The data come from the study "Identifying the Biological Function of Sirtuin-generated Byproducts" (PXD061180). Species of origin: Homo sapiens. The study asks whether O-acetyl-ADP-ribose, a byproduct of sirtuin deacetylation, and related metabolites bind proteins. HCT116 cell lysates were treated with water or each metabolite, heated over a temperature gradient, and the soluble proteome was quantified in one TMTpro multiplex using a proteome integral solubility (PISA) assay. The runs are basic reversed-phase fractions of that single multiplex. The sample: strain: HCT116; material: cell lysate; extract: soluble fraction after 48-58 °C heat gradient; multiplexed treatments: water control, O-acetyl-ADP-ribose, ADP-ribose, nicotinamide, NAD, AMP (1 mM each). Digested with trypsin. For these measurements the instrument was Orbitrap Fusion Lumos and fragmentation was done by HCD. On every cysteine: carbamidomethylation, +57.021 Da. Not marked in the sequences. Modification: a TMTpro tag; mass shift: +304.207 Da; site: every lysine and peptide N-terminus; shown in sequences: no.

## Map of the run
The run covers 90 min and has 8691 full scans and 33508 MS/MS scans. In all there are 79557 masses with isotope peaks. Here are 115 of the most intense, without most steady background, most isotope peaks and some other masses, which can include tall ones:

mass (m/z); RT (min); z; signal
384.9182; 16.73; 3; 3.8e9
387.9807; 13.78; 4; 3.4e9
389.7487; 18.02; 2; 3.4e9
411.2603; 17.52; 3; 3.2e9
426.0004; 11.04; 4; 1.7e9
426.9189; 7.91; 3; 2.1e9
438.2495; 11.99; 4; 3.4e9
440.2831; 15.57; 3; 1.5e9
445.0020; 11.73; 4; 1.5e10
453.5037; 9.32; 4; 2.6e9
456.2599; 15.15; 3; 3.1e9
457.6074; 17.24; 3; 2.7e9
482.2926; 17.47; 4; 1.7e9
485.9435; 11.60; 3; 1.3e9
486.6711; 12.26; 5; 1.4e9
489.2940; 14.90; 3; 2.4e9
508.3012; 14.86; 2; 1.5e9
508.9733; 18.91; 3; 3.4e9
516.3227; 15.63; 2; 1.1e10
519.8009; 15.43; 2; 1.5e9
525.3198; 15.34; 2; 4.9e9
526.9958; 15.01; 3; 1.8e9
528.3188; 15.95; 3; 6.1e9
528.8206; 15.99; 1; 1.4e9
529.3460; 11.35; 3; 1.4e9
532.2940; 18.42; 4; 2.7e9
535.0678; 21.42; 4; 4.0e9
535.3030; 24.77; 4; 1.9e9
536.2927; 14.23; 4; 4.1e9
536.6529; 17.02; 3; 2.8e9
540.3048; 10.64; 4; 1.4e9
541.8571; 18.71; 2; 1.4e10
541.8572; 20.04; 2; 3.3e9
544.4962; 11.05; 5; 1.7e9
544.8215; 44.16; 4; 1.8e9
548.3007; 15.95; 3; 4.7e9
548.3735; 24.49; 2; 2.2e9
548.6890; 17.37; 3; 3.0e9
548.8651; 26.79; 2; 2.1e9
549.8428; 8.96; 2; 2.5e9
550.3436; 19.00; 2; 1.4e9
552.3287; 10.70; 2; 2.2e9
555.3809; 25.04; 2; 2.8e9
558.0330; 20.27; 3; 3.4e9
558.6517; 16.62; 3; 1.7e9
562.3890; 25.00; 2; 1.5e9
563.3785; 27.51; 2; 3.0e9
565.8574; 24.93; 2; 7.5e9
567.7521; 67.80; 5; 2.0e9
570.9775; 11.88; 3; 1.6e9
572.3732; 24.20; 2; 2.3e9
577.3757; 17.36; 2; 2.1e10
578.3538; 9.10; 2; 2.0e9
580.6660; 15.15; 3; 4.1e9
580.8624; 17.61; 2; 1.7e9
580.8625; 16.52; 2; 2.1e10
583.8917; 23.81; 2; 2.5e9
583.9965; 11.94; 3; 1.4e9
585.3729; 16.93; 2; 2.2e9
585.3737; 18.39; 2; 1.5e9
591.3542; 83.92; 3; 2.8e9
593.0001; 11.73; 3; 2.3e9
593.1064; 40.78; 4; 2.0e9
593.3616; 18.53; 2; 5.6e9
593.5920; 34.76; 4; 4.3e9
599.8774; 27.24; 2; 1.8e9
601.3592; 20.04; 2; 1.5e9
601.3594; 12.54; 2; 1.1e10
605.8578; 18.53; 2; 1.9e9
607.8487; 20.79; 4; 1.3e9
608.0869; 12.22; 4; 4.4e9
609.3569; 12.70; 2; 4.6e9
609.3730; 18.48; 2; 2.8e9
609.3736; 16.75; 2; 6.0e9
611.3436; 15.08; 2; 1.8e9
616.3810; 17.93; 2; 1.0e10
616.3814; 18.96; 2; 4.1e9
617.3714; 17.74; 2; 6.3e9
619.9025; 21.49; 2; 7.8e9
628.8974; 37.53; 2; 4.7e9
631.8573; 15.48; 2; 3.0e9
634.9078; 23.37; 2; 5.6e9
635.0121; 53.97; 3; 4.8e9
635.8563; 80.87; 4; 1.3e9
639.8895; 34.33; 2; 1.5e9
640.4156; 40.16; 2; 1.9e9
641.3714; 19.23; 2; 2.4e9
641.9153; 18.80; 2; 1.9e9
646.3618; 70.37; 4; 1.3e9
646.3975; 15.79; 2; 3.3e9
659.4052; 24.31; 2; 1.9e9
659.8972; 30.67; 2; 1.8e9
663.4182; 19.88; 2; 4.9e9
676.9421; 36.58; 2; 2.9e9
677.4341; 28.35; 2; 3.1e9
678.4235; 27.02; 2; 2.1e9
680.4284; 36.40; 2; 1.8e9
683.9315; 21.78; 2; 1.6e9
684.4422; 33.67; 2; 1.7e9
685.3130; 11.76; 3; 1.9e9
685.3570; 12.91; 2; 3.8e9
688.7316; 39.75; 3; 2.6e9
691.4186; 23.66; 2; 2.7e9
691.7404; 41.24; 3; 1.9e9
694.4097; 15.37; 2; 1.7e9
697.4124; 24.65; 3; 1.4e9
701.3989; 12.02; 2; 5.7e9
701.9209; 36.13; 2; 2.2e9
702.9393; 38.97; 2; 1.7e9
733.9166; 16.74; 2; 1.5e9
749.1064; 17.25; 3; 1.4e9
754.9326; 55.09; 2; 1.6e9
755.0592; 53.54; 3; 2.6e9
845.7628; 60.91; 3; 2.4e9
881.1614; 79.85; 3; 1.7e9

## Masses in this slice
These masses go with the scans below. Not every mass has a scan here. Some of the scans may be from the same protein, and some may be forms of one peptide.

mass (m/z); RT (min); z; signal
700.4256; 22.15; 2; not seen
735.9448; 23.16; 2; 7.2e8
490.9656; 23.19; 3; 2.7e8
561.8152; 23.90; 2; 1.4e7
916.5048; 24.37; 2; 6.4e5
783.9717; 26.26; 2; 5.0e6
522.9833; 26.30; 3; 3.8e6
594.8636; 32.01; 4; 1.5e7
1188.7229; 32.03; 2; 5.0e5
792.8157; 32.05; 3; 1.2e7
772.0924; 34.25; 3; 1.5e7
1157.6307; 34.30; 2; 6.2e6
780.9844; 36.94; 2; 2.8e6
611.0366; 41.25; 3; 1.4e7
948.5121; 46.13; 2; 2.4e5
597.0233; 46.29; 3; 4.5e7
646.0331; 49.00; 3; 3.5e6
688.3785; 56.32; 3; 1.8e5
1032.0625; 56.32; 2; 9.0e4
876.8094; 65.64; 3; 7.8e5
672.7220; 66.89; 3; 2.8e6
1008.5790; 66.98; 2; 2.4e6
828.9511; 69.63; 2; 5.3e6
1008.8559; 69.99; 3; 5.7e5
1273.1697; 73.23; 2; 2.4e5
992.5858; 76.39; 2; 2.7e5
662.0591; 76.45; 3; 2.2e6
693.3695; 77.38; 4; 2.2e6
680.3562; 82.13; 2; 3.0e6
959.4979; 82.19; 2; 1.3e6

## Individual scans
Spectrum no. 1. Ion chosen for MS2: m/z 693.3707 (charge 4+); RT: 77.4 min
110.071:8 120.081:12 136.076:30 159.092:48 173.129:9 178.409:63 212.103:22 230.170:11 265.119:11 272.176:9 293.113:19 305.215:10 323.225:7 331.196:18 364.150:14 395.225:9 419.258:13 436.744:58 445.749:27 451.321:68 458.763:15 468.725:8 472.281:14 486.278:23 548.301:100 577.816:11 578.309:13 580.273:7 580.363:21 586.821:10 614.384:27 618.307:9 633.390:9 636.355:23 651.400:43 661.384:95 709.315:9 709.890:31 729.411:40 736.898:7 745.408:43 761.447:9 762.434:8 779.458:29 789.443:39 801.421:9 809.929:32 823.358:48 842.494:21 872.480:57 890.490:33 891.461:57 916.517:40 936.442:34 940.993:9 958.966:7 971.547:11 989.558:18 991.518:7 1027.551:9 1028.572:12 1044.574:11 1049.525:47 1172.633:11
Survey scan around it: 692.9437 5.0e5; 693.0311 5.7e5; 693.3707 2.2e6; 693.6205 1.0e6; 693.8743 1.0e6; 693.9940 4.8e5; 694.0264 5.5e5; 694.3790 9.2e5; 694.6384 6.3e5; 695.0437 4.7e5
Interpreted peaks:
  451.321 y1 +K
  580.363 y2 +E
  651.400 y3 +A
  779.458 y4 +Q
  916.517 y5 +H
  458.763 y5^2+
  1044.574 y6 +Q
  1172.633 y7 +Q
  586.821 y7^2+
  636.355 y8^2+ +V
  709.890 y9^2+ +F
  745.408 y10^2+ +A
  809.929 y11^2+ +E
  891.461 y12^2+ +Y
  940.993 y13^2+ +V
  991.518 y14^2+ +T
  419.258 b1 +N
  548.301 b2 +E
  661.384 b3 +L
  789.443 b4 +Q
  890.490 b5 +T
  989.558 b6 +V
  761.447 y4-18
  762.434 y4-17
  1027.551 y6-17
  577.816 y7-18^2+
  578.309 y7-17^2+
  736.898 y10-17^2+
  801.421 y11-17^2+
  872.480 b5-18
  971.547 b6-18
  633.390 a3
  265.119 int(YE-28)
  293.113 int(YE)
  364.150 int(YEA)
  110.071 imm. H
  120.081 imm. F
  136.076 imm. Y
  305.215 cleaved tag
Suggested sequence: NELQTVYEAFVQQHQAEK
Chance of being right: 0.99
Alternative assignments: none in contention
Protein: Microtubule-associated tumor suppressor 1 (MTUS1, Q9ULD2)

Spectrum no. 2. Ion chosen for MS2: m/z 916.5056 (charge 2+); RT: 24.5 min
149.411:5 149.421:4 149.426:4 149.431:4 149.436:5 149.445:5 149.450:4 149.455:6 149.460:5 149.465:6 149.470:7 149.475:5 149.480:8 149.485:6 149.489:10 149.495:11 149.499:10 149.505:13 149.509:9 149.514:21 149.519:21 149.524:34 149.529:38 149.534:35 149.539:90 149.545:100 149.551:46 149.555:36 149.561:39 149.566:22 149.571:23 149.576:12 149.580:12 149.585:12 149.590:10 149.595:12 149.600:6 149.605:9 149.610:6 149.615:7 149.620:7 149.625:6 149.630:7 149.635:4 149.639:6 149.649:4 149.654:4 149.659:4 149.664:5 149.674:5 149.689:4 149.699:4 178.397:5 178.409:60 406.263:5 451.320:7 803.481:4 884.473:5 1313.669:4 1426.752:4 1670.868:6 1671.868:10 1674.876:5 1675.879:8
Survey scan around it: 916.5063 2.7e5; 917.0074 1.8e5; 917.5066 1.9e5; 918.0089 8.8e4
Interpreted peaks: -
Suggested sequence: not identified

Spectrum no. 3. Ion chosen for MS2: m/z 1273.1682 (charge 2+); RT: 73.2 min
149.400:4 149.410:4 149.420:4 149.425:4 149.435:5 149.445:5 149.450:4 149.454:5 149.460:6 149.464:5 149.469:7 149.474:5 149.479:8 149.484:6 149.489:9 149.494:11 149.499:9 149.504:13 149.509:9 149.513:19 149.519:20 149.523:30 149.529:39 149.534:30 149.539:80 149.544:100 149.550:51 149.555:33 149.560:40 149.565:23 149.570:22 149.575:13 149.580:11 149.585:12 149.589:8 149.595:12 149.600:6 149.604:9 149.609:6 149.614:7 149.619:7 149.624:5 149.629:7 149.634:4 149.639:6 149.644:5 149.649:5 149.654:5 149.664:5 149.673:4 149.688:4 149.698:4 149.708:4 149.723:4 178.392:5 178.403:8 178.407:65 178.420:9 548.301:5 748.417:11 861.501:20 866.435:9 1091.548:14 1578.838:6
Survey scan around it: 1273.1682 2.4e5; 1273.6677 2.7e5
Interpreted peaks: -
Suggested sequence: not identified

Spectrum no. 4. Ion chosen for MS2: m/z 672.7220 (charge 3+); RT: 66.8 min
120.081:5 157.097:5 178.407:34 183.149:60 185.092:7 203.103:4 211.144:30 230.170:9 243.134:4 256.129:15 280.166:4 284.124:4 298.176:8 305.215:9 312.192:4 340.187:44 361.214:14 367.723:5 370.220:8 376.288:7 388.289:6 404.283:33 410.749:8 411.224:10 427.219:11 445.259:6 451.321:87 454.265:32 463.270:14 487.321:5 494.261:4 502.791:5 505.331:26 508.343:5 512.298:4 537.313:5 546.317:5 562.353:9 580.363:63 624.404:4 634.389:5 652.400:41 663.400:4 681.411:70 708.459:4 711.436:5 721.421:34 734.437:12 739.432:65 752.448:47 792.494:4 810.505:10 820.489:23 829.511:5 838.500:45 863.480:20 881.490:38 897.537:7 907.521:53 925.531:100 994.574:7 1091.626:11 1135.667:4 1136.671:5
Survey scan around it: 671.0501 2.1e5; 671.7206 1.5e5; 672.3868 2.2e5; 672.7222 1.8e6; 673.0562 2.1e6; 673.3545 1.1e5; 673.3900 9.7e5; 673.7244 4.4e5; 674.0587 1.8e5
Interpreted peaks:
  451.321 y1 +K
  580.363 y2 +E
  681.411 y3 +T
  752.448 y4 +A
  881.490 y5 +E
  994.574 y6 +I
  1091.626 y7 +P
  546.317 y7^2+
  404.283 b1 +V
  505.331 b2 +T
  652.400 b3 +F
  739.432 b4 +S
  838.500 b5 +V
  925.531 b6 +S
  1135.667 b8 +PI
  562.353 y2-18
  663.400 y3-18
  734.437 y4-18
  367.723 y4-18^2+
  863.480 y5-18
  537.313 y7-18^2+
  487.321 b2-18
  634.389 b3-18
  721.421 b4-18
  820.489 b5-18
  907.521 b6-18
  376.288 a1
  624.404 a3
  711.436 a4
  810.505 a5
  897.537 a6
  157.097 int(SP-28)
  183.149 int(PI-28)
  185.092 int(SP)
  211.144 int(PI)
  243.134 int(IE)
  280.166 int(SPI-18)
  298.176 int(SPI)
  340.187 int(PIE)
  411.224 int(PIEA)
  427.219 int(SPIE)
  120.081 imm. F
  305.215 cleaved tag
  1136.671 b8 isotope
Suggested sequence: VTFSVSPIEATEK
Chance of being right: 0.99
Alternative assignments: none in contention
Protein: Microtubule-associated tumor suppressor 1 (MTUS1, Q9ULD2)

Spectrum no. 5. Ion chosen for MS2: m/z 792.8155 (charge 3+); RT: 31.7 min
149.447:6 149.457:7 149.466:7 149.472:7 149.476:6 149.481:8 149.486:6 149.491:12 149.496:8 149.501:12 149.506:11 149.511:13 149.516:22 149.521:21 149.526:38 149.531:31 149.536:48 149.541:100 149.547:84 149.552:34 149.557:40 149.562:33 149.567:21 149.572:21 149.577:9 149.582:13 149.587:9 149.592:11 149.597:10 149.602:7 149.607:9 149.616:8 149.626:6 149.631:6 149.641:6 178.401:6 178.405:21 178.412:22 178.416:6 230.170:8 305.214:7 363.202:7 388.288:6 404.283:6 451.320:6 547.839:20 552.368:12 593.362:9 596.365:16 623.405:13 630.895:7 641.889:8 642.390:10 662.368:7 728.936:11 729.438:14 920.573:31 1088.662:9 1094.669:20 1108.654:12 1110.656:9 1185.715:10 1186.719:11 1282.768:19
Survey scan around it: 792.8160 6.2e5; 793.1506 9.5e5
Interpreted peaks:
  451.320 y1 +K
  552.368 y2 +T
  623.405 y3 +A
  920.573 y6 +PSI
  1088.662 y8 +PA
  1185.715 y9 +P
  593.362 y9^2+
  1282.768 y10 +P
  641.889 y10^2+
  404.283 b1 +V
  662.368 b3 +EE
  1094.669 b4 +K
  547.839 b4^2+
  596.365 b5^2+ +P
  728.936 b8^2+ +PPA
  305.214 cleaved tag
  642.390 y10^2+ isotope
  729.438 b8^2+ isotope
  1186.719 y9 isotope
Suggested sequence: VEEKPPPAPSIATK
Chance of being right: 0.99
Alternative assignments: none in contention
Protein: Protein PRRC2C (PRRC2C, Q9Y520)

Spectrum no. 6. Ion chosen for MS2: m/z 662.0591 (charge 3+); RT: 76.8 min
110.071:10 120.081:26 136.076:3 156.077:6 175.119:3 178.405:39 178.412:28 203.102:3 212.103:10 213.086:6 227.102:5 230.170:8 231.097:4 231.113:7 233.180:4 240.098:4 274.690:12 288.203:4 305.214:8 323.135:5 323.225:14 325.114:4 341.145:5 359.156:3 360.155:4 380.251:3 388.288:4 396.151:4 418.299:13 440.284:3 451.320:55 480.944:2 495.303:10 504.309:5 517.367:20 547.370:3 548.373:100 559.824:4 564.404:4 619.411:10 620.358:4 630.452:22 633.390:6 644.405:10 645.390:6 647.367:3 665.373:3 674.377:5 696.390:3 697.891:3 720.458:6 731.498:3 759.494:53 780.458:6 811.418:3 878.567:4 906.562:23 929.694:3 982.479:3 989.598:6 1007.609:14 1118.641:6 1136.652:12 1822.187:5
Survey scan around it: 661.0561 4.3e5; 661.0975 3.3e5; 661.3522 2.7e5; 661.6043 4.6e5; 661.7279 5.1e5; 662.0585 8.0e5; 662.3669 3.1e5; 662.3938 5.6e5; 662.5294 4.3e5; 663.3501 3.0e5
Interpreted peaks:
  451.320 y1 +K
  548.373 y2 +P
  274.690 y2^2+
  619.411 y3 +A
  720.458 y4 +T
  418.299 b1 +L
  517.367 b2 +V
  630.452 b3 +I
  759.494 b4 +E
  906.562 b5 +F
  1007.609 b6 +T
  1136.652 b7 +E
  989.598 b6-18
  1118.641 b7-18
  731.498 a4
  878.567 a5
  203.102 int(TE-28)
  213.086 int(TE-18)
  231.097 int(TE)
  341.145 int(TEQ-18)
  359.156 int(TEQ)
  120.081 imm. F
  305.214 cleaved tag
Suggested sequence: LVIEFTEQTAPK
Chance of being right: 0.99
Alternative assignments: none in contention
Protein: Protein disulfide-isomerase (P4HB, P07237)

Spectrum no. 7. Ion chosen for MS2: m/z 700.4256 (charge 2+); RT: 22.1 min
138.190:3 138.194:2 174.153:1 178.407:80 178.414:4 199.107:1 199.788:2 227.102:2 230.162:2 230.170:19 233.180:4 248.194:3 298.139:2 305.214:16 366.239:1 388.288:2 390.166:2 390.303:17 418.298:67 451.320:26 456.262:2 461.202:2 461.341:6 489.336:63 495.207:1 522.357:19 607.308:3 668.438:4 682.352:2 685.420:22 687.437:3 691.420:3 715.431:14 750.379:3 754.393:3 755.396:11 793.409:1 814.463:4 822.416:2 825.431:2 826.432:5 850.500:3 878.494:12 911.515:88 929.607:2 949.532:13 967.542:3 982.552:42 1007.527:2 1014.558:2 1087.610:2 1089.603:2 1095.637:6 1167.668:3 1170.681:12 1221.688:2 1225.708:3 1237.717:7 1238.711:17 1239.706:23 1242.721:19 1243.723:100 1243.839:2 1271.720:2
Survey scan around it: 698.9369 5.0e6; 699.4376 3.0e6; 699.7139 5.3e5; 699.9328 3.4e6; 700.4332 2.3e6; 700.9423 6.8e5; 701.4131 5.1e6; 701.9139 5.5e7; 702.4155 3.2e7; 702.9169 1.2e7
Interpreted peaks:
  451.320 y1 +K
  522.357 y2 +A
  685.420 y3 +Y
  814.463 y4 +E
  911.515 y5 +P
  456.262 y5^2+
  982.552 y6 +A
  418.298 b1 +L
  489.336 b2 +A
  715.431 b4 +PE
  878.494 b5 +Y
  949.532 b6 +A
  390.303 a1
  461.341 a2
  687.437 a4
  850.500 a5
  691.420 precursor-18^2+
  199.107 int(PE-28)
  227.102 int(PE)
  298.139 int(APE)
  390.166 int(PEY)
  461.202 int(APEY)
  305.214 cleaved tag
Suggested sequence: LAPEYAK
Chance of being right: 0.99
Alternative assignments: none in contention
Protein: Protein disulfide-isomerase (P4HB, P07237)

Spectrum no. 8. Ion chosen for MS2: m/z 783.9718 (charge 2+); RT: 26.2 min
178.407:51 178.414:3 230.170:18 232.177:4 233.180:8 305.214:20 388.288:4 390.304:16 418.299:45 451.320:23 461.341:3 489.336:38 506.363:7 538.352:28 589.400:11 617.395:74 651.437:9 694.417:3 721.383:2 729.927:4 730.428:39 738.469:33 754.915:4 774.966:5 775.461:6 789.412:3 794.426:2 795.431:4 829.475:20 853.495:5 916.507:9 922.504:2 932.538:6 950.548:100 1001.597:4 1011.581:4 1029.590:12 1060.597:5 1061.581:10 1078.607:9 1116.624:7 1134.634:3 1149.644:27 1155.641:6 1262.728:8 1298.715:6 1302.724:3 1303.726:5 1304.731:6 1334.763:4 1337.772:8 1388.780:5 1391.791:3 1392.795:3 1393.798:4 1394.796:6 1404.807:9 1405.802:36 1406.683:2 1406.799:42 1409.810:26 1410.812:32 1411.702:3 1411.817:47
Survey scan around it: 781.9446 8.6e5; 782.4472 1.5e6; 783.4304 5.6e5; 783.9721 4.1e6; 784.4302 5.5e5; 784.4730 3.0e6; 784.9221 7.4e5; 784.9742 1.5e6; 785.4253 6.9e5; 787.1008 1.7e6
Interpreted peaks:
  451.320 y1 +K
  538.352 y2 +S
  651.437 y3 +L
  738.469 y4 +S
  853.495 y5 +D
  950.548 y6 +P
  1078.607 y7 +Q
  1149.644 y8 +A
  418.299 b1 +L
  489.336 b2 +A
  617.395 b3 +Q
  829.475 b5 +PD
  916.507 b6 +S
  1029.590 b7 +L
  1116.624 b8 +S
  932.538 y6-18
  1060.597 y7-18
  1061.581 y7-17
  1011.581 b7-18
  390.304 a1
  461.341 a2
  589.400 a3
  1001.597 a7
  774.966 precursor-18^2+
  775.461 precursor-17^2+
  305.214 cleaved tag
Suggested sequence: LAQPDSLSK
Chance of being right: 0.99
Alternative assignments: none in contention
Protein: MIF4G domain-containing protein (MIF4GD, A9UHW6)

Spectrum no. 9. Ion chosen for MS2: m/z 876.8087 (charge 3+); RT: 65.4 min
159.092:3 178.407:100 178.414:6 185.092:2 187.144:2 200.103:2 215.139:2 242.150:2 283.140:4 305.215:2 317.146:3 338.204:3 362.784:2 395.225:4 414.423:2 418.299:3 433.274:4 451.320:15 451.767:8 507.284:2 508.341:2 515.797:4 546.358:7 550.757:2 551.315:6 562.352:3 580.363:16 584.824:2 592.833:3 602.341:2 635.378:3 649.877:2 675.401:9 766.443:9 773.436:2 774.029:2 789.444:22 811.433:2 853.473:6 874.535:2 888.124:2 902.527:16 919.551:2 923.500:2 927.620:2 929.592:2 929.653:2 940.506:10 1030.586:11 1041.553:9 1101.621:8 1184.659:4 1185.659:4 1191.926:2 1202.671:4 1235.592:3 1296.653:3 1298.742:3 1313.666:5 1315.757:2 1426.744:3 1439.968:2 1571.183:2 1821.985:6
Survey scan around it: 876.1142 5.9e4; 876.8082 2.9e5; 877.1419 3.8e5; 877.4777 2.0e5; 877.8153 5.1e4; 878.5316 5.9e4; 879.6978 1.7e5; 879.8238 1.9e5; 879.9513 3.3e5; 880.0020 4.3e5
Interpreted peaks:
  451.320 y1 +K
  580.363 y2 +E
  766.443 y3 +W
  853.473 y4 +S
  940.506 y5 +S
  1041.553 y6 +T
  1313.666 y9 +GSQ
  1426.744 y10 +L
  433.274 b1 +Q
  546.358 b2 +I
  675.401 b3 +E
  789.444 b4 +N
  902.527 b5 +L
  1030.586 b6 +Q
  1101.621 b7 +A
  1202.671 b8 +T
  1315.757 b9 +L
  562.352 y2-18
  1184.659 b8-18
  874.535 a5
  187.144 int(TL-28)
  200.103 int(QA)
  215.139 int(TL)
  242.150 int(LQ)
  317.146 int(SQT)
  159.092 imm. W
  305.215 cleaved tag
  1185.659 b8-18 isotope
Suggested sequence: QIENLQATLGSQTSSWEK
Chance of being right: 0.99
Alternative assignments: none in contention
Protein: TATA element modulatory factor (TMF1, P82094)

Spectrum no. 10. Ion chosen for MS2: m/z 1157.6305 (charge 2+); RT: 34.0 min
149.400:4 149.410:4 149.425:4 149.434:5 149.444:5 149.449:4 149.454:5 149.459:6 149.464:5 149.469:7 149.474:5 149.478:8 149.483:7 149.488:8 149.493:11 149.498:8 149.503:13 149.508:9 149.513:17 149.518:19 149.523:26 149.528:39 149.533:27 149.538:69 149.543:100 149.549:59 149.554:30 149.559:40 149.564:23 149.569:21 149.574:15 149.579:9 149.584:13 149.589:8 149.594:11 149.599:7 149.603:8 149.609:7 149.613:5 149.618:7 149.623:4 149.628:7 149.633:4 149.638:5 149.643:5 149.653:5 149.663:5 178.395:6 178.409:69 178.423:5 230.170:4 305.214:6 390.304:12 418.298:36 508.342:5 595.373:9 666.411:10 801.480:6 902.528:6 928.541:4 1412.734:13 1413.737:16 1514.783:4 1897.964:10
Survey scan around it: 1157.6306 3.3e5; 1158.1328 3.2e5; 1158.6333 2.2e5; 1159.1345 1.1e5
Interpreted peaks:
  508.342 y2 +GK
  595.373 y3 +S
  666.411 y4 +A
  928.541 y6 +YV
  1412.734 y11
  418.298 b1 +L
  801.480 b5
  902.528 b6 +T
  390.304 a1
  305.214 cleaved tag
  1413.737 y11 isotope
Suggested sequence: LPSAQTPNGTDYVASGK
Chance of being right: 0.90
Alternative assignments: none in contention
Protein: Protein PRRC2C (PRRC2C, Q9Y520)

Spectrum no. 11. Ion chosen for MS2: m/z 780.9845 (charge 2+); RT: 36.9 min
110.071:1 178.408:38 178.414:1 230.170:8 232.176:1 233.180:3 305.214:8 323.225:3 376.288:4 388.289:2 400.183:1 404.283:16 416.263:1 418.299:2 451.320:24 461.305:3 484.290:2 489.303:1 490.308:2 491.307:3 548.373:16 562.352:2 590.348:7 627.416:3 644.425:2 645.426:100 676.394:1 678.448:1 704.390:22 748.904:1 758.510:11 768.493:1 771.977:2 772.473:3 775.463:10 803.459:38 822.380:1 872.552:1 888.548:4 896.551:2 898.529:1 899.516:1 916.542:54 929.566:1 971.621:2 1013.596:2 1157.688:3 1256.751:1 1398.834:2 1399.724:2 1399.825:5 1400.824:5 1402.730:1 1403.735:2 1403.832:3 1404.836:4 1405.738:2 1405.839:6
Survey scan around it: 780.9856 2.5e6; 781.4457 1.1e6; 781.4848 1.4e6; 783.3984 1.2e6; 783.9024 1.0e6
Interpreted peaks:
  451.320 y1 +K
  548.373 y2 +P
  645.426 y3 +P
  758.510 y4 +L
  971.621 y6 +NV
  1157.688 y8 +GE
  404.283 b1 +V
  461.305 b2 +G
  590.348 b3 +E
  704.390 b4 +N
  803.459 b5 +V
  916.542 b6 +L
  1013.596 b7 +P
  627.416 y3-18
  898.529 b6-18
  899.516 b6-17
  376.288 a1
  562.352 a3
  676.394 a4
  775.463 a5
  888.548 a6
  771.977 precursor-18^2+
  772.473 precursor-17^2+
  400.183 int(GENV)
  305.214 cleaved tag
Suggested sequence: VGENVLPPK
Chance of being right: 0.99
Alternative assignments: none in contention
Protein: Protein PRRC2C (PRRC2C, Q9Y520)

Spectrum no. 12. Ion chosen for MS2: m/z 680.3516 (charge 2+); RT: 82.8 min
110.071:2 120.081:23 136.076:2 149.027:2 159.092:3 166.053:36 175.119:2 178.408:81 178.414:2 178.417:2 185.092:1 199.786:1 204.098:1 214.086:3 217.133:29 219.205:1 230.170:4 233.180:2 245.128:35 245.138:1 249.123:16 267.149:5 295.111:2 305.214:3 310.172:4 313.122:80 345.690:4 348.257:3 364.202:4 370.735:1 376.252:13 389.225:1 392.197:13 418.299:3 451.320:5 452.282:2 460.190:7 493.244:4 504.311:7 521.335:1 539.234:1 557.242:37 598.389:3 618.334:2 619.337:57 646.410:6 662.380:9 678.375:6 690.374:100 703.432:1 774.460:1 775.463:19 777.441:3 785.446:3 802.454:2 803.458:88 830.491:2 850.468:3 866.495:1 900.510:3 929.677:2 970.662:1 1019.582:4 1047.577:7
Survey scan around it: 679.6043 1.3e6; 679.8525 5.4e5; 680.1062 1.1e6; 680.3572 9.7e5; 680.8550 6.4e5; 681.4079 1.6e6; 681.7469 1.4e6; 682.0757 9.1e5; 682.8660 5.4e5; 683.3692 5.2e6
Interpreted peaks:
  166.053 y1 +M(+15.99)
  313.122 y2 +F
  460.190 y3 +F
  557.242 y4 +P
  376.252 b1 +A
  504.311 b2 +Q
  619.337 b3 +D
  690.374 b4 +A
  803.458 b5 +L
  900.510 b6 +P
  1047.577 b7 +F
  249.123 y2-64
  295.111 y2-18
  493.244 y4-64
  539.234 y4-18
  785.446 b5-18
  348.257 a1
  662.380 a4
  775.463 a5
  1019.582 a7
  217.133 int(PF-28)
  245.128 int(PF)
  392.197 int(PFF)
  120.081 imm. F
  305.214 cleaved tag
Suggested sequence: AQDALPFFM(+15.99)
Chance of being right: 0.99
Alternative assignments: none in contention
Protein: Cytoskeleton-associated protein 5 (CKAP5, Q14008)

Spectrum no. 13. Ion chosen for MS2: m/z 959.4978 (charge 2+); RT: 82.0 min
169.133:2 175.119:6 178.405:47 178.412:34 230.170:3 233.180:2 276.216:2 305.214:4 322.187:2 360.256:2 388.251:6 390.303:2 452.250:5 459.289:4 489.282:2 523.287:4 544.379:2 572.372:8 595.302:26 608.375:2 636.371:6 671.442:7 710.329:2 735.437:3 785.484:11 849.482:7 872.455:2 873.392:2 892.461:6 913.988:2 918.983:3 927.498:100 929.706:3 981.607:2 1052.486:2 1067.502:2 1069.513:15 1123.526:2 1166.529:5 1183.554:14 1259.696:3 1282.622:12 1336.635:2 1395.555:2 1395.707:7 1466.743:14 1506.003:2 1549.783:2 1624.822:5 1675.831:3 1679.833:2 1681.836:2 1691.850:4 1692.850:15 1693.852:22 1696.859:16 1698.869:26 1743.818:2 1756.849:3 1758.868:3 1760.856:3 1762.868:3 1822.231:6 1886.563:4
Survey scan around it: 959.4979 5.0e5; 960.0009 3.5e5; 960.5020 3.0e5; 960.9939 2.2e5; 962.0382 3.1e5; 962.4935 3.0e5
Interpreted peaks:
  175.119 y1 +R
  322.187 y2 +F
  595.302 y4 +CL
  710.329 y5 +D
  873.392 y6 +Y
  1069.513 y8 +PV
  1183.554 y9 +N
  1282.622 y10 +V
  1395.707 y11 +L
  1466.743 y12 +A
  452.250 b1 +M(+15.99)
  523.287 b2 +A
  636.371 b3 +L
  735.437 b4 +V
  849.482 b5 +N
  1052.486 y8-17
  1166.529 y9-17
  459.289 b2-64
  572.372 b3-64
  671.442 b4-64
  785.484 b5-64
  981.607 b7-64
  1259.696 b9-64
  608.375 a3
  927.498 precursor-64^2+
  305.214 cleaved tag
Suggested sequence: M(+15.99)ALVNPVYDCLFR
Chance of being right: 0.99
Alternative assignments: none in contention
Protein: MIF4G domain-containing protein (MIF4GD, A9UHW6)

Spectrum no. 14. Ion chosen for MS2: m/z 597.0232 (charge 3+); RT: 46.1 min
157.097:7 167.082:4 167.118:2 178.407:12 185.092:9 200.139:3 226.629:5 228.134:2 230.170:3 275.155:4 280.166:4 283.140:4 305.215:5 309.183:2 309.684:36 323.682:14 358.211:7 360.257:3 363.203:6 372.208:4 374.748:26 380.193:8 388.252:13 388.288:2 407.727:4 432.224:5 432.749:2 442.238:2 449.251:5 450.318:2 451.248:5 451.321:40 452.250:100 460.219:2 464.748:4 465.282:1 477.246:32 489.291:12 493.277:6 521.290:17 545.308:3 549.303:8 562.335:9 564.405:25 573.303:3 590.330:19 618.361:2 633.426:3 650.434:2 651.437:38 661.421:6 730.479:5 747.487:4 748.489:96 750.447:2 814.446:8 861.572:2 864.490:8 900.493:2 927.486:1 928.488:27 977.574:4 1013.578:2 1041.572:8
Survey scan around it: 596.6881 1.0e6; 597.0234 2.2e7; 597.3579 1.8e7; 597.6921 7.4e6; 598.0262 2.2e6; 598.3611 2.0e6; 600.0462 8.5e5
Interpreted peaks:
  451.321 y1 +K
  564.405 y2 +L
  651.437 y3 +S
  748.489 y4 +P
  374.748 y4^2+
  861.572 y5 +L
  452.250 b1 +M(+15.99)
  549.303 b2 +P
  814.446 b5 +PPA
  928.488 b6 +N
  1041.572 b7 +L
  633.426 y3-18
  730.479 y4-18
  750.447 b5-64
  864.490 b6-64
  977.574 b7-64
  618.361 a3
  900.493 a6
  1013.578 a7
  157.097 int(PS-28)
  167.082 int(PS-18)
  185.092 int(PS)
  200.139 int(NL-28)
  228.134 int(NL)
  283.140 int(PAN)
  363.203 int(PPPA)
  380.193 int(PPAN)
  477.246 int(PPPAN)
  493.277 int(PPANL)
  590.330 int(PPPANL)
  305.215 cleaved tag
Suggested sequence: M(+15.99)PPPANLPSLK
Chance of being right: 0.99
Alternative assignments: none in contention
Protein: Protein PRRC2C (PRRC2C, Q9Y520) (or a close relative)

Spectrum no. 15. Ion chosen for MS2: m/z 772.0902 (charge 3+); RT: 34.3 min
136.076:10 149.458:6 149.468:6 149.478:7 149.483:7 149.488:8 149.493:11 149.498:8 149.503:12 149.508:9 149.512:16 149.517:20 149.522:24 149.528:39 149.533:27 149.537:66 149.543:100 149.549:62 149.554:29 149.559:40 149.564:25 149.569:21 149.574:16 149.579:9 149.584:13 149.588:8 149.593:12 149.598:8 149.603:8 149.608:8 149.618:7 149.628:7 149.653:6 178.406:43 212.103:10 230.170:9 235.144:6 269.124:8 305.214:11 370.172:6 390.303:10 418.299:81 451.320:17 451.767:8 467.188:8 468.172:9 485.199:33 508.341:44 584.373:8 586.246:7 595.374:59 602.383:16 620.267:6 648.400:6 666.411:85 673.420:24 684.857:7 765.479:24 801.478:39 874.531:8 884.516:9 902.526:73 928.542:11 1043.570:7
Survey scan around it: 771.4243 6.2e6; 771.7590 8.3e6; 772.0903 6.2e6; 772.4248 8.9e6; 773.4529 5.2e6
Same neutral mass as scan 10, in a different charge state and at about the same time. The peaks in common include scan 10's b1, b5, b6, y2, y3, y4 and y6.
Interpreted peaks:
  451.320 y1 +K
  508.341 y2 +G
  595.374 y3 +S
  666.411 y4 +A
  765.479 y5 +V
  928.542 y6 +Y
  1043.570 y7 +D
  418.299 b1 +L
  602.383 b3 +PS
  673.420 b4 +A
  801.478 b5 +Q
  902.526 b6 +T
  648.400 y4-18
  584.373 b3-18
  884.516 b6-18
  390.303 a1
  874.531 a6
  269.124 int(PNG)
  370.172 int(TPNG)
  485.199 int(PNGTD)
  136.076 imm. Y
  305.214 cleaved tag
Suggested sequence: LPSAQTPNGTDYVASGK
Chance of being right: 0.99
Alternative assignments: none in contention
Protein: Protein PRRC2C (PRRC2C, Q9Y520)

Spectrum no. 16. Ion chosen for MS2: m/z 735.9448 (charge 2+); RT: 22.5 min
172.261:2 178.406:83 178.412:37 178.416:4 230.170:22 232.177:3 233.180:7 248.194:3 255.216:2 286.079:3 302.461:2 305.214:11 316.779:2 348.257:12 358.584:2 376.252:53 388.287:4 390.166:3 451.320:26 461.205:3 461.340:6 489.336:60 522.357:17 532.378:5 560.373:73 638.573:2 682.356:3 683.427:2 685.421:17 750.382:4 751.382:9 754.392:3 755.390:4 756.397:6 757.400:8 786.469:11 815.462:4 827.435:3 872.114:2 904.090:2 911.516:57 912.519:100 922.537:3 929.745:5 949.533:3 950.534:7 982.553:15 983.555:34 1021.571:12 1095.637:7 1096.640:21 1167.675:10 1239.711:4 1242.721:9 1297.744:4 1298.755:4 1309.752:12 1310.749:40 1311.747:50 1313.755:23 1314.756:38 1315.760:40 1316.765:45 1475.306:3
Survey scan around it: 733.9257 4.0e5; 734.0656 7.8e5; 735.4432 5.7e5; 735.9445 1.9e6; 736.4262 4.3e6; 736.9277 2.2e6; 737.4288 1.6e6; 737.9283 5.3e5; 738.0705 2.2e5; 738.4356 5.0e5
Compared with scan 7, this peptide measures about 71.04 Da heavier. Recurring here: that scan's y1, y2, y3, y5 and y6. Moved by the same mass: scan 7's b1 to 489.336 (b2 here), b2 to 560.373 (b3 here), b4 to 786.469 (b5 here), b5 to 949.533 (b6 here).
Interpreted peaks:
  451.320 y1 +K
  522.357 y2 +A
  685.421 y3 +Y
  911.516 y5 +PE
  982.553 y6 +A
  1095.637 y7 +L
  376.252 b1 +A
  489.336 b2 +L
  560.373 b3 +A
  786.469 b5 +PE
  949.533 b6 +Y
  348.257 a1
  461.340 a2
  532.378 a3
  390.166 int(PEY)
  461.205 int(APEY)
  305.214 cleaved tag
Suggested sequence: ALAPEYAK
Chance of being right: 0.98
Alternative assignments: none in contention
Protein: Protein disulfide-isomerase (P4HB, P07237)

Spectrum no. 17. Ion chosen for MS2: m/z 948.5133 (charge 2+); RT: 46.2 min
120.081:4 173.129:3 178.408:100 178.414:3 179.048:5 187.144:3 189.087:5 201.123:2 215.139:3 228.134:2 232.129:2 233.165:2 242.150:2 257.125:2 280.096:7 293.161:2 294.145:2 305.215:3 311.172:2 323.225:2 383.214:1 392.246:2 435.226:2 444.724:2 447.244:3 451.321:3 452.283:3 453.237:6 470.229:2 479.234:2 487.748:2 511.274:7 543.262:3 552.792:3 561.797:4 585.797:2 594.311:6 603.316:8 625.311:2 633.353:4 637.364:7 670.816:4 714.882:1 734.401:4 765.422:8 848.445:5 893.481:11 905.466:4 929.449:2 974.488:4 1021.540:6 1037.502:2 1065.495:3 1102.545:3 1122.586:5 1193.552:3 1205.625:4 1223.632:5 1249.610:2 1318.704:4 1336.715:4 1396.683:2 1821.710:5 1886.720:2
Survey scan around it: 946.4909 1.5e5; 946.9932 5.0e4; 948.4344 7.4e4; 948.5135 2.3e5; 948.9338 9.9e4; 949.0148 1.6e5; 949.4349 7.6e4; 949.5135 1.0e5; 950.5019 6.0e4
Interpreted peaks:
  232.129 y2 +VN
  452.283 b1 +F
  637.364 b3 +GQ
  765.422 b4 +Q
  893.481 b5 +Q
  1021.540 b6 +Q
  1122.586 b7 +T
  1223.632 b8 +T
  1336.715 b9 +L
  1205.625 b8-18
  1318.704 b9-18
  120.081 imm. F
  305.215 cleaved tag
Suggested sequence: FGQQQQTTLQVTVN
Chance of being right: 0.99
Alternative assignments: none in contention
Protein: Triple functional domain protein (TRIO, O75962)

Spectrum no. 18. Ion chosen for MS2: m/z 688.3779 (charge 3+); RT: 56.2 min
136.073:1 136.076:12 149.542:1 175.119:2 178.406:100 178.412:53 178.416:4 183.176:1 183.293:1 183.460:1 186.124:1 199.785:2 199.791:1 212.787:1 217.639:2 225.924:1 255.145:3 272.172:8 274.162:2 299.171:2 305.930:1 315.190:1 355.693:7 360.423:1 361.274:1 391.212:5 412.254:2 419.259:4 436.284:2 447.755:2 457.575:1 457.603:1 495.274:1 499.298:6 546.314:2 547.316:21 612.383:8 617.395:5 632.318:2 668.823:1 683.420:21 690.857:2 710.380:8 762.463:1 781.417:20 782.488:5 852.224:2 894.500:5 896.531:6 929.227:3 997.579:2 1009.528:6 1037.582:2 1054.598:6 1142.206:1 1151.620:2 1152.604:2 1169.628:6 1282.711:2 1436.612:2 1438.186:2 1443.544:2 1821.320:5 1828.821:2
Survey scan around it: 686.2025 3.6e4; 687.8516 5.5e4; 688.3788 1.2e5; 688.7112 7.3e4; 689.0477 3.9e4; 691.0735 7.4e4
Interpreted peaks:
  175.119 y1 +R
  272.172 y2 +P
  499.298 y4 +NI
  612.383 y5 +I
  683.420 y6 +A
  782.488 y7 +V
  896.531 y8 +N
  997.579 y9 +T
  1054.598 y10 +G
  1169.628 y11 +D
  1282.711 y12 +L
  419.259 b1 +N
  547.316 b2 +Q
  710.380 b3 +Y
  781.417 b4 +A
  894.500 b5 +L
  1009.528 b6 +D
  255.145 y2-17
  1037.582 y10-17
  1151.620 y11-18
  1152.604 y11-17
  299.171 int(AIN)
  412.254 int(AINI)
  136.076 imm. Y
Suggested sequence: NQYALDGTNVAINIPR
Chance of being right: 0.99
Alternative assignments: none in contention
Protein: HAUS augmin-like complex subunit 6 (HAUS6, Q7Z4H7)

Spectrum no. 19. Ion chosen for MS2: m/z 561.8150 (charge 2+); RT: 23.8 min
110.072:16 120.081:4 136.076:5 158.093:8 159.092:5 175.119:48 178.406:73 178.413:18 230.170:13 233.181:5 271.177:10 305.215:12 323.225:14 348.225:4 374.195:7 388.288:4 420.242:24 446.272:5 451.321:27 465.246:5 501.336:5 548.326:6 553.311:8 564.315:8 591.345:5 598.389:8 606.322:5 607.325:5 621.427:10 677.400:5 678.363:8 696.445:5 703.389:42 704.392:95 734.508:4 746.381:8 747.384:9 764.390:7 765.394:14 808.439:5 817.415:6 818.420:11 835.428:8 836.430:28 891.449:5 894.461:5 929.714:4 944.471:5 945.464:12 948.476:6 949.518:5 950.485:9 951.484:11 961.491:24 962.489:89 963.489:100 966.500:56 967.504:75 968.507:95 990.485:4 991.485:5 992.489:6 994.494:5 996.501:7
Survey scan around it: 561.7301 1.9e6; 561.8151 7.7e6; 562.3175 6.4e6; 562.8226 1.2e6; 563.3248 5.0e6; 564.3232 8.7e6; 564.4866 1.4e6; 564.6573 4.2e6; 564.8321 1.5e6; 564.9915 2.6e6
Interpreted peaks:
  175.119 y1 +R
  446.272 y4 +SAI
  703.389 y6 +WA
  420.242 b1 +D
  606.322 b2 +W
  764.390 b4 +AS
  835.428 b5 +A
  158.093 y1-17
  271.177 y2-17
  746.381 b4-18
  817.415 b5-18
  159.092 imm. W
  305.215 cleaved tag
Suggested sequence: DWASAIR
Chance of being right: 0.99
Alternative assignments: none in contention
Protein: Sulfhydryl oxidase 2 (QSOX2, Q6ZRP7)

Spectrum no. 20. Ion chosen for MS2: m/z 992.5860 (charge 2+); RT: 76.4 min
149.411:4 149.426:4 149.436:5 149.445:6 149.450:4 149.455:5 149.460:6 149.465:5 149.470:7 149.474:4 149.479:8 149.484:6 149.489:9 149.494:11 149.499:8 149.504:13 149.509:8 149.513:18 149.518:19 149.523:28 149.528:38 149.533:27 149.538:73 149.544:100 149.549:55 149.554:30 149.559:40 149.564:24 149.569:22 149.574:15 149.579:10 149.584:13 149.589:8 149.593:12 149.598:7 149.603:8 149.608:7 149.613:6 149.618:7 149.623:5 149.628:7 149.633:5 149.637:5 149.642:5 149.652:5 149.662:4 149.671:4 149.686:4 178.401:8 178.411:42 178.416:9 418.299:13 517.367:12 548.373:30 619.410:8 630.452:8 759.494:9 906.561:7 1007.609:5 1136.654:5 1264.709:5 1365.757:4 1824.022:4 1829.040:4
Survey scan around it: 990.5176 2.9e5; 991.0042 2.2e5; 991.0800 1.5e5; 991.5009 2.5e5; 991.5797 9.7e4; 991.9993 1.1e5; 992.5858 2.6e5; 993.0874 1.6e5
The same neutral mass as scan 6, in a different charge state and at about the same time. Recurring here: that scan's b2, b3, b4, b5, b6, b7, y2 and y3.
Interpreted peaks:
  548.373 y2 +PK
  619.410 y3 +A
  418.299 b1 +L
  517.367 b2 +V
  630.452 b3 +I
  759.494 b4 +E
  906.561 b5 +F
  1007.609 b6 +T
  1136.654 b7 +E
  1264.709 b8 +Q
  1365.757 b9 +T
Suggested sequence: LVIEFTEQTAPK
Chance of being right: 0.90
Alternative assignments: none in contention
Protein: Protein disulfide-isomerase (P4HB, P07237)

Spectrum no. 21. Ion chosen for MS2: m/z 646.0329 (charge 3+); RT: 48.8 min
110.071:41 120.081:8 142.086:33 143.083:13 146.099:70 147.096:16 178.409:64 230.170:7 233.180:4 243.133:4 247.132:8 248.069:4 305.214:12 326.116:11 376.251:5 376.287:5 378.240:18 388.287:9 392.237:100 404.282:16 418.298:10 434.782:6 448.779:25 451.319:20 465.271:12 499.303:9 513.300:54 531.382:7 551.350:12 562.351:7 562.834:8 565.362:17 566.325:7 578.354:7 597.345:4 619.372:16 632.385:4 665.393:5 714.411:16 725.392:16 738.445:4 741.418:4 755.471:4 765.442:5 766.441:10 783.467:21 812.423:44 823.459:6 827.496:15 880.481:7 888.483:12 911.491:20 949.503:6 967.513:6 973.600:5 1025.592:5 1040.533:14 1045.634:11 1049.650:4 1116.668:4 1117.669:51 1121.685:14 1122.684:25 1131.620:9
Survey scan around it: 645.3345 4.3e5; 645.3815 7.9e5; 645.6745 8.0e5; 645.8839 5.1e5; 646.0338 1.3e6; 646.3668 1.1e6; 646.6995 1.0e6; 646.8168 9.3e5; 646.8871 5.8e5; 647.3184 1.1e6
Interpreted peaks:
  451.319 y1 +K
  565.362 y2 +N
  725.392 y3 +C
  812.423 y4 +S
  911.491 y5 +V
  1040.533 y6 +E
  418.298 b1 +I
  531.382 b2 +L
  783.467 b4 +DH
  392.237 b4^2+
  448.779 b5^2+ +L
  1025.592 b6 +E
  513.300 b6^2+
  562.834 b7^2+ +V
  597.345 b8-18^2+
  755.471 a4
  110.071 imm. H
  305.214 cleaved tag
Suggested sequence: ILDHLEVSCNK
Chance of being right: 0.99
Alternative assignments: none in contention
Protein: HAUS augmin-like complex subunit 6 (HAUS6, Q7Z4H7)

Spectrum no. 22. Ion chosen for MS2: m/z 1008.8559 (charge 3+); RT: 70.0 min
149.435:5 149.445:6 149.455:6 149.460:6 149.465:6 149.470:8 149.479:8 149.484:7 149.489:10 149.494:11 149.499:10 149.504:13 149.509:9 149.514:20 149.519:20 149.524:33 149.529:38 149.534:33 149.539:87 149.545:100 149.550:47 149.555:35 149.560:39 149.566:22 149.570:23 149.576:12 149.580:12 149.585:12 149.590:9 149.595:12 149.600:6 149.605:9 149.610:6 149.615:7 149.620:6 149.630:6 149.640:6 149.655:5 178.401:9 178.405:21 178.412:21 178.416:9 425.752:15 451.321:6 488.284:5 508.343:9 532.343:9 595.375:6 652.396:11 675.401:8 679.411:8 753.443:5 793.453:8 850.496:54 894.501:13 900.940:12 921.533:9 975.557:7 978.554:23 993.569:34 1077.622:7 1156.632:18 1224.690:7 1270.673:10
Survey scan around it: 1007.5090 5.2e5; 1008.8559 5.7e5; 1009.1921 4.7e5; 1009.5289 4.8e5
Interpreted peaks:
  451.321 y1 +K
  508.343 y2 +G
  595.375 y3 +S
  652.396 y4 +G
  753.443 y5 +T
  850.496 y6 +P
  425.752 y6^2+
  921.533 y7 +A
  978.554 y8 +G
  1077.622 y9 +V
  1224.690 y10 +F
  532.343 b2 +QV
  679.411 b3 +F
  793.453 b4 +N
  894.501 b5 +T
  993.569 b6 +V
  1156.632 b7 +Y
  1270.673 b8 +N
  975.557 b6-18
Suggested sequence: QVFNTVYNSDDNVFVGAPTGSGK
Chance of being right: 0.99
Alternative assignments: none in contention
Protein: U5 small nuclear ribonucleoprotein 200 kDa helicase (SNRNP200, O75643)

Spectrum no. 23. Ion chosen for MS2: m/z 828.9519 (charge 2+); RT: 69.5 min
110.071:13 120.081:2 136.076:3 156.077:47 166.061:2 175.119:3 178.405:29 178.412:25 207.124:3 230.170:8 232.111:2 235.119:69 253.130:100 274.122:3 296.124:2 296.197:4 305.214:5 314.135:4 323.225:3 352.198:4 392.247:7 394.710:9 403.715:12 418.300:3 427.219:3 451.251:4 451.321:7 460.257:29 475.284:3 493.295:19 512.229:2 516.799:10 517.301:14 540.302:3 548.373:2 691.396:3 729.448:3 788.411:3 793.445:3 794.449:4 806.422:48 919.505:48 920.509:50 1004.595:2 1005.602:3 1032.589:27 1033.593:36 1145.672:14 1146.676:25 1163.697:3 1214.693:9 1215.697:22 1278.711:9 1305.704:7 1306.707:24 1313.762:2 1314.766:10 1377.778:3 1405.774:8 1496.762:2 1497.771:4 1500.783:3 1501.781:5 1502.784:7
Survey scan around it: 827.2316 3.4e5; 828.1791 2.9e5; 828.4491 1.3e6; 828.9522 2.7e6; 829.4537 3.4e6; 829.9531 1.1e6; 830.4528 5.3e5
Interpreted peaks:
  156.077 y1 +H
  253.130 y2 +P
  352.198 y3 +V
  512.229 y4 +C
  392.247 b1 +S
  493.295 b2 +T
  691.396 b4 +PT
  806.422 b5 +D
  919.505 b6 +L
  1032.589 b7 +I
  1145.672 b8 +L
  1305.704 b9 +C
  235.119 y2-18
  475.284 b2-18
  788.411 b5-18
  1004.595 a7
  274.122 int(LC)
  296.124 int(PTD-18)
  314.135 int(PTD)
  427.219 int(PTDL)
  540.302 int(PTDLI)
  110.071 imm. H
  305.214 cleaved tag
  920.509 b6 isotope
Suggested sequence: STPTDLILCVPH
Chance of being right: 0.99
Alternative assignments: none in contention
Protein: Cytoskeleton-associated protein 5 (CKAP5, Q14008)

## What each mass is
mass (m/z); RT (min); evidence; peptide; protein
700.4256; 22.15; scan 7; LAPEYAK; P4HB
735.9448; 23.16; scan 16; ALAPEYAK; P4HB
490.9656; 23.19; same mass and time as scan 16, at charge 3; ALAPEYAK; P4HB
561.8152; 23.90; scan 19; DWASAIR; QSOX2
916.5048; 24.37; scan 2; not assigned; -
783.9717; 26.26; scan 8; LAQPDSLSK; MIF4GD
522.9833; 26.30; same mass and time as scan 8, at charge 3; LAQPDSLSK; MIF4GD
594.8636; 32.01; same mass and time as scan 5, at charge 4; VEEKPPPAPSIATK; PRRC2C
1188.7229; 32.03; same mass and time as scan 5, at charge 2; VEEKPPPAPSIATK; PRRC2C
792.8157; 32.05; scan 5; VEEKPPPAPSIATK; PRRC2C
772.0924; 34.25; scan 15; LPSAQTPNGTDYVASGK; PRRC2C
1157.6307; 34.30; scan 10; LPSAQTPNGTDYVASGK; PRRC2C
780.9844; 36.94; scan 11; VGENVLPPK; PRRC2C
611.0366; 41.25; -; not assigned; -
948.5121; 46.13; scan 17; FGQQQQTTLQVTVN; TRIO
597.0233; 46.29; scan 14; M(+15.99)PPPANLPSLK; PRRC2C (or a close relative)
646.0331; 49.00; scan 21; ILDHLEVSCNK; HAUS6
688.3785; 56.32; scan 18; NQYALDGTNVAINIPR; HAUS6
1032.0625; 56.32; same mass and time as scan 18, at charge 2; NQYALDGTNVAINIPR; HAUS6
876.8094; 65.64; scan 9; QIENLQATLGSQTSSWEK; TMF1
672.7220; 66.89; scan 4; VTFSVSPIEATEK; MTUS1
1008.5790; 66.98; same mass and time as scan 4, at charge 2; VTFSVSPIEATEK; MTUS1
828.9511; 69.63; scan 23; STPTDLILCVPH; CKAP5
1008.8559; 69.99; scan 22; QVFNTVYNSDDNVFVGAPTGSGK; SNRNP200
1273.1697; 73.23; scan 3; not assigned; -
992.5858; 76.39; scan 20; LVIEFTEQTAPK; P4HB
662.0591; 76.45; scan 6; LVIEFTEQTAPK; P4HB
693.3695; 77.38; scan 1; NELQTVYEAFVQQHQAEK; MTUS1
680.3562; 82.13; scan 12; AQDALPFFM(+15.99); CKAP5
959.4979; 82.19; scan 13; M(+15.99)ALVNPVYDCLFR; MIF4GD

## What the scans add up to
- Scans 1 and 4: 2 peptides of Microtubule-associated tumor suppressor 1 (MTUS1, Q9ULD2). These scans cover residues 438-450 and 983-1000 of its 1270 residues.
- Scans 5, 10, 11, 14 and 15: 4 peptides of Protein PRRC2C (PRRC2C, Q9Y520). These scans cover residues 54-64, 1527-1535, 1960-1976 and 2864-2877 of its 2896 residues. 1 of the peptides could also come from a close relative.
- Scans 6, 7, 16 and 20: 3 peptides of Protein disulfide-isomerase (P4HB, P07237). These scans cover residues 58-65 and 236-247 of its 508 residues.
- Scans 8 and 13: 2 peptides of MIF4G domain-containing protein (MIF4GD, A9UHW6). These scans cover residues 123-144 of its 222 residues.
- Scans 12 and 23: 2 peptides of Cytoskeleton-associated protein 5 (CKAP5, Q14008). These scans cover residues 1011-1022 and 1038-1046 of its 2032 residues.
- Scans 18 and 21: 2 peptides of HAUS augmin-like complex subunit 6 (HAUS6, Q7Z4H7). These scans cover residues 263-278 and 735-745 of its 955 residues.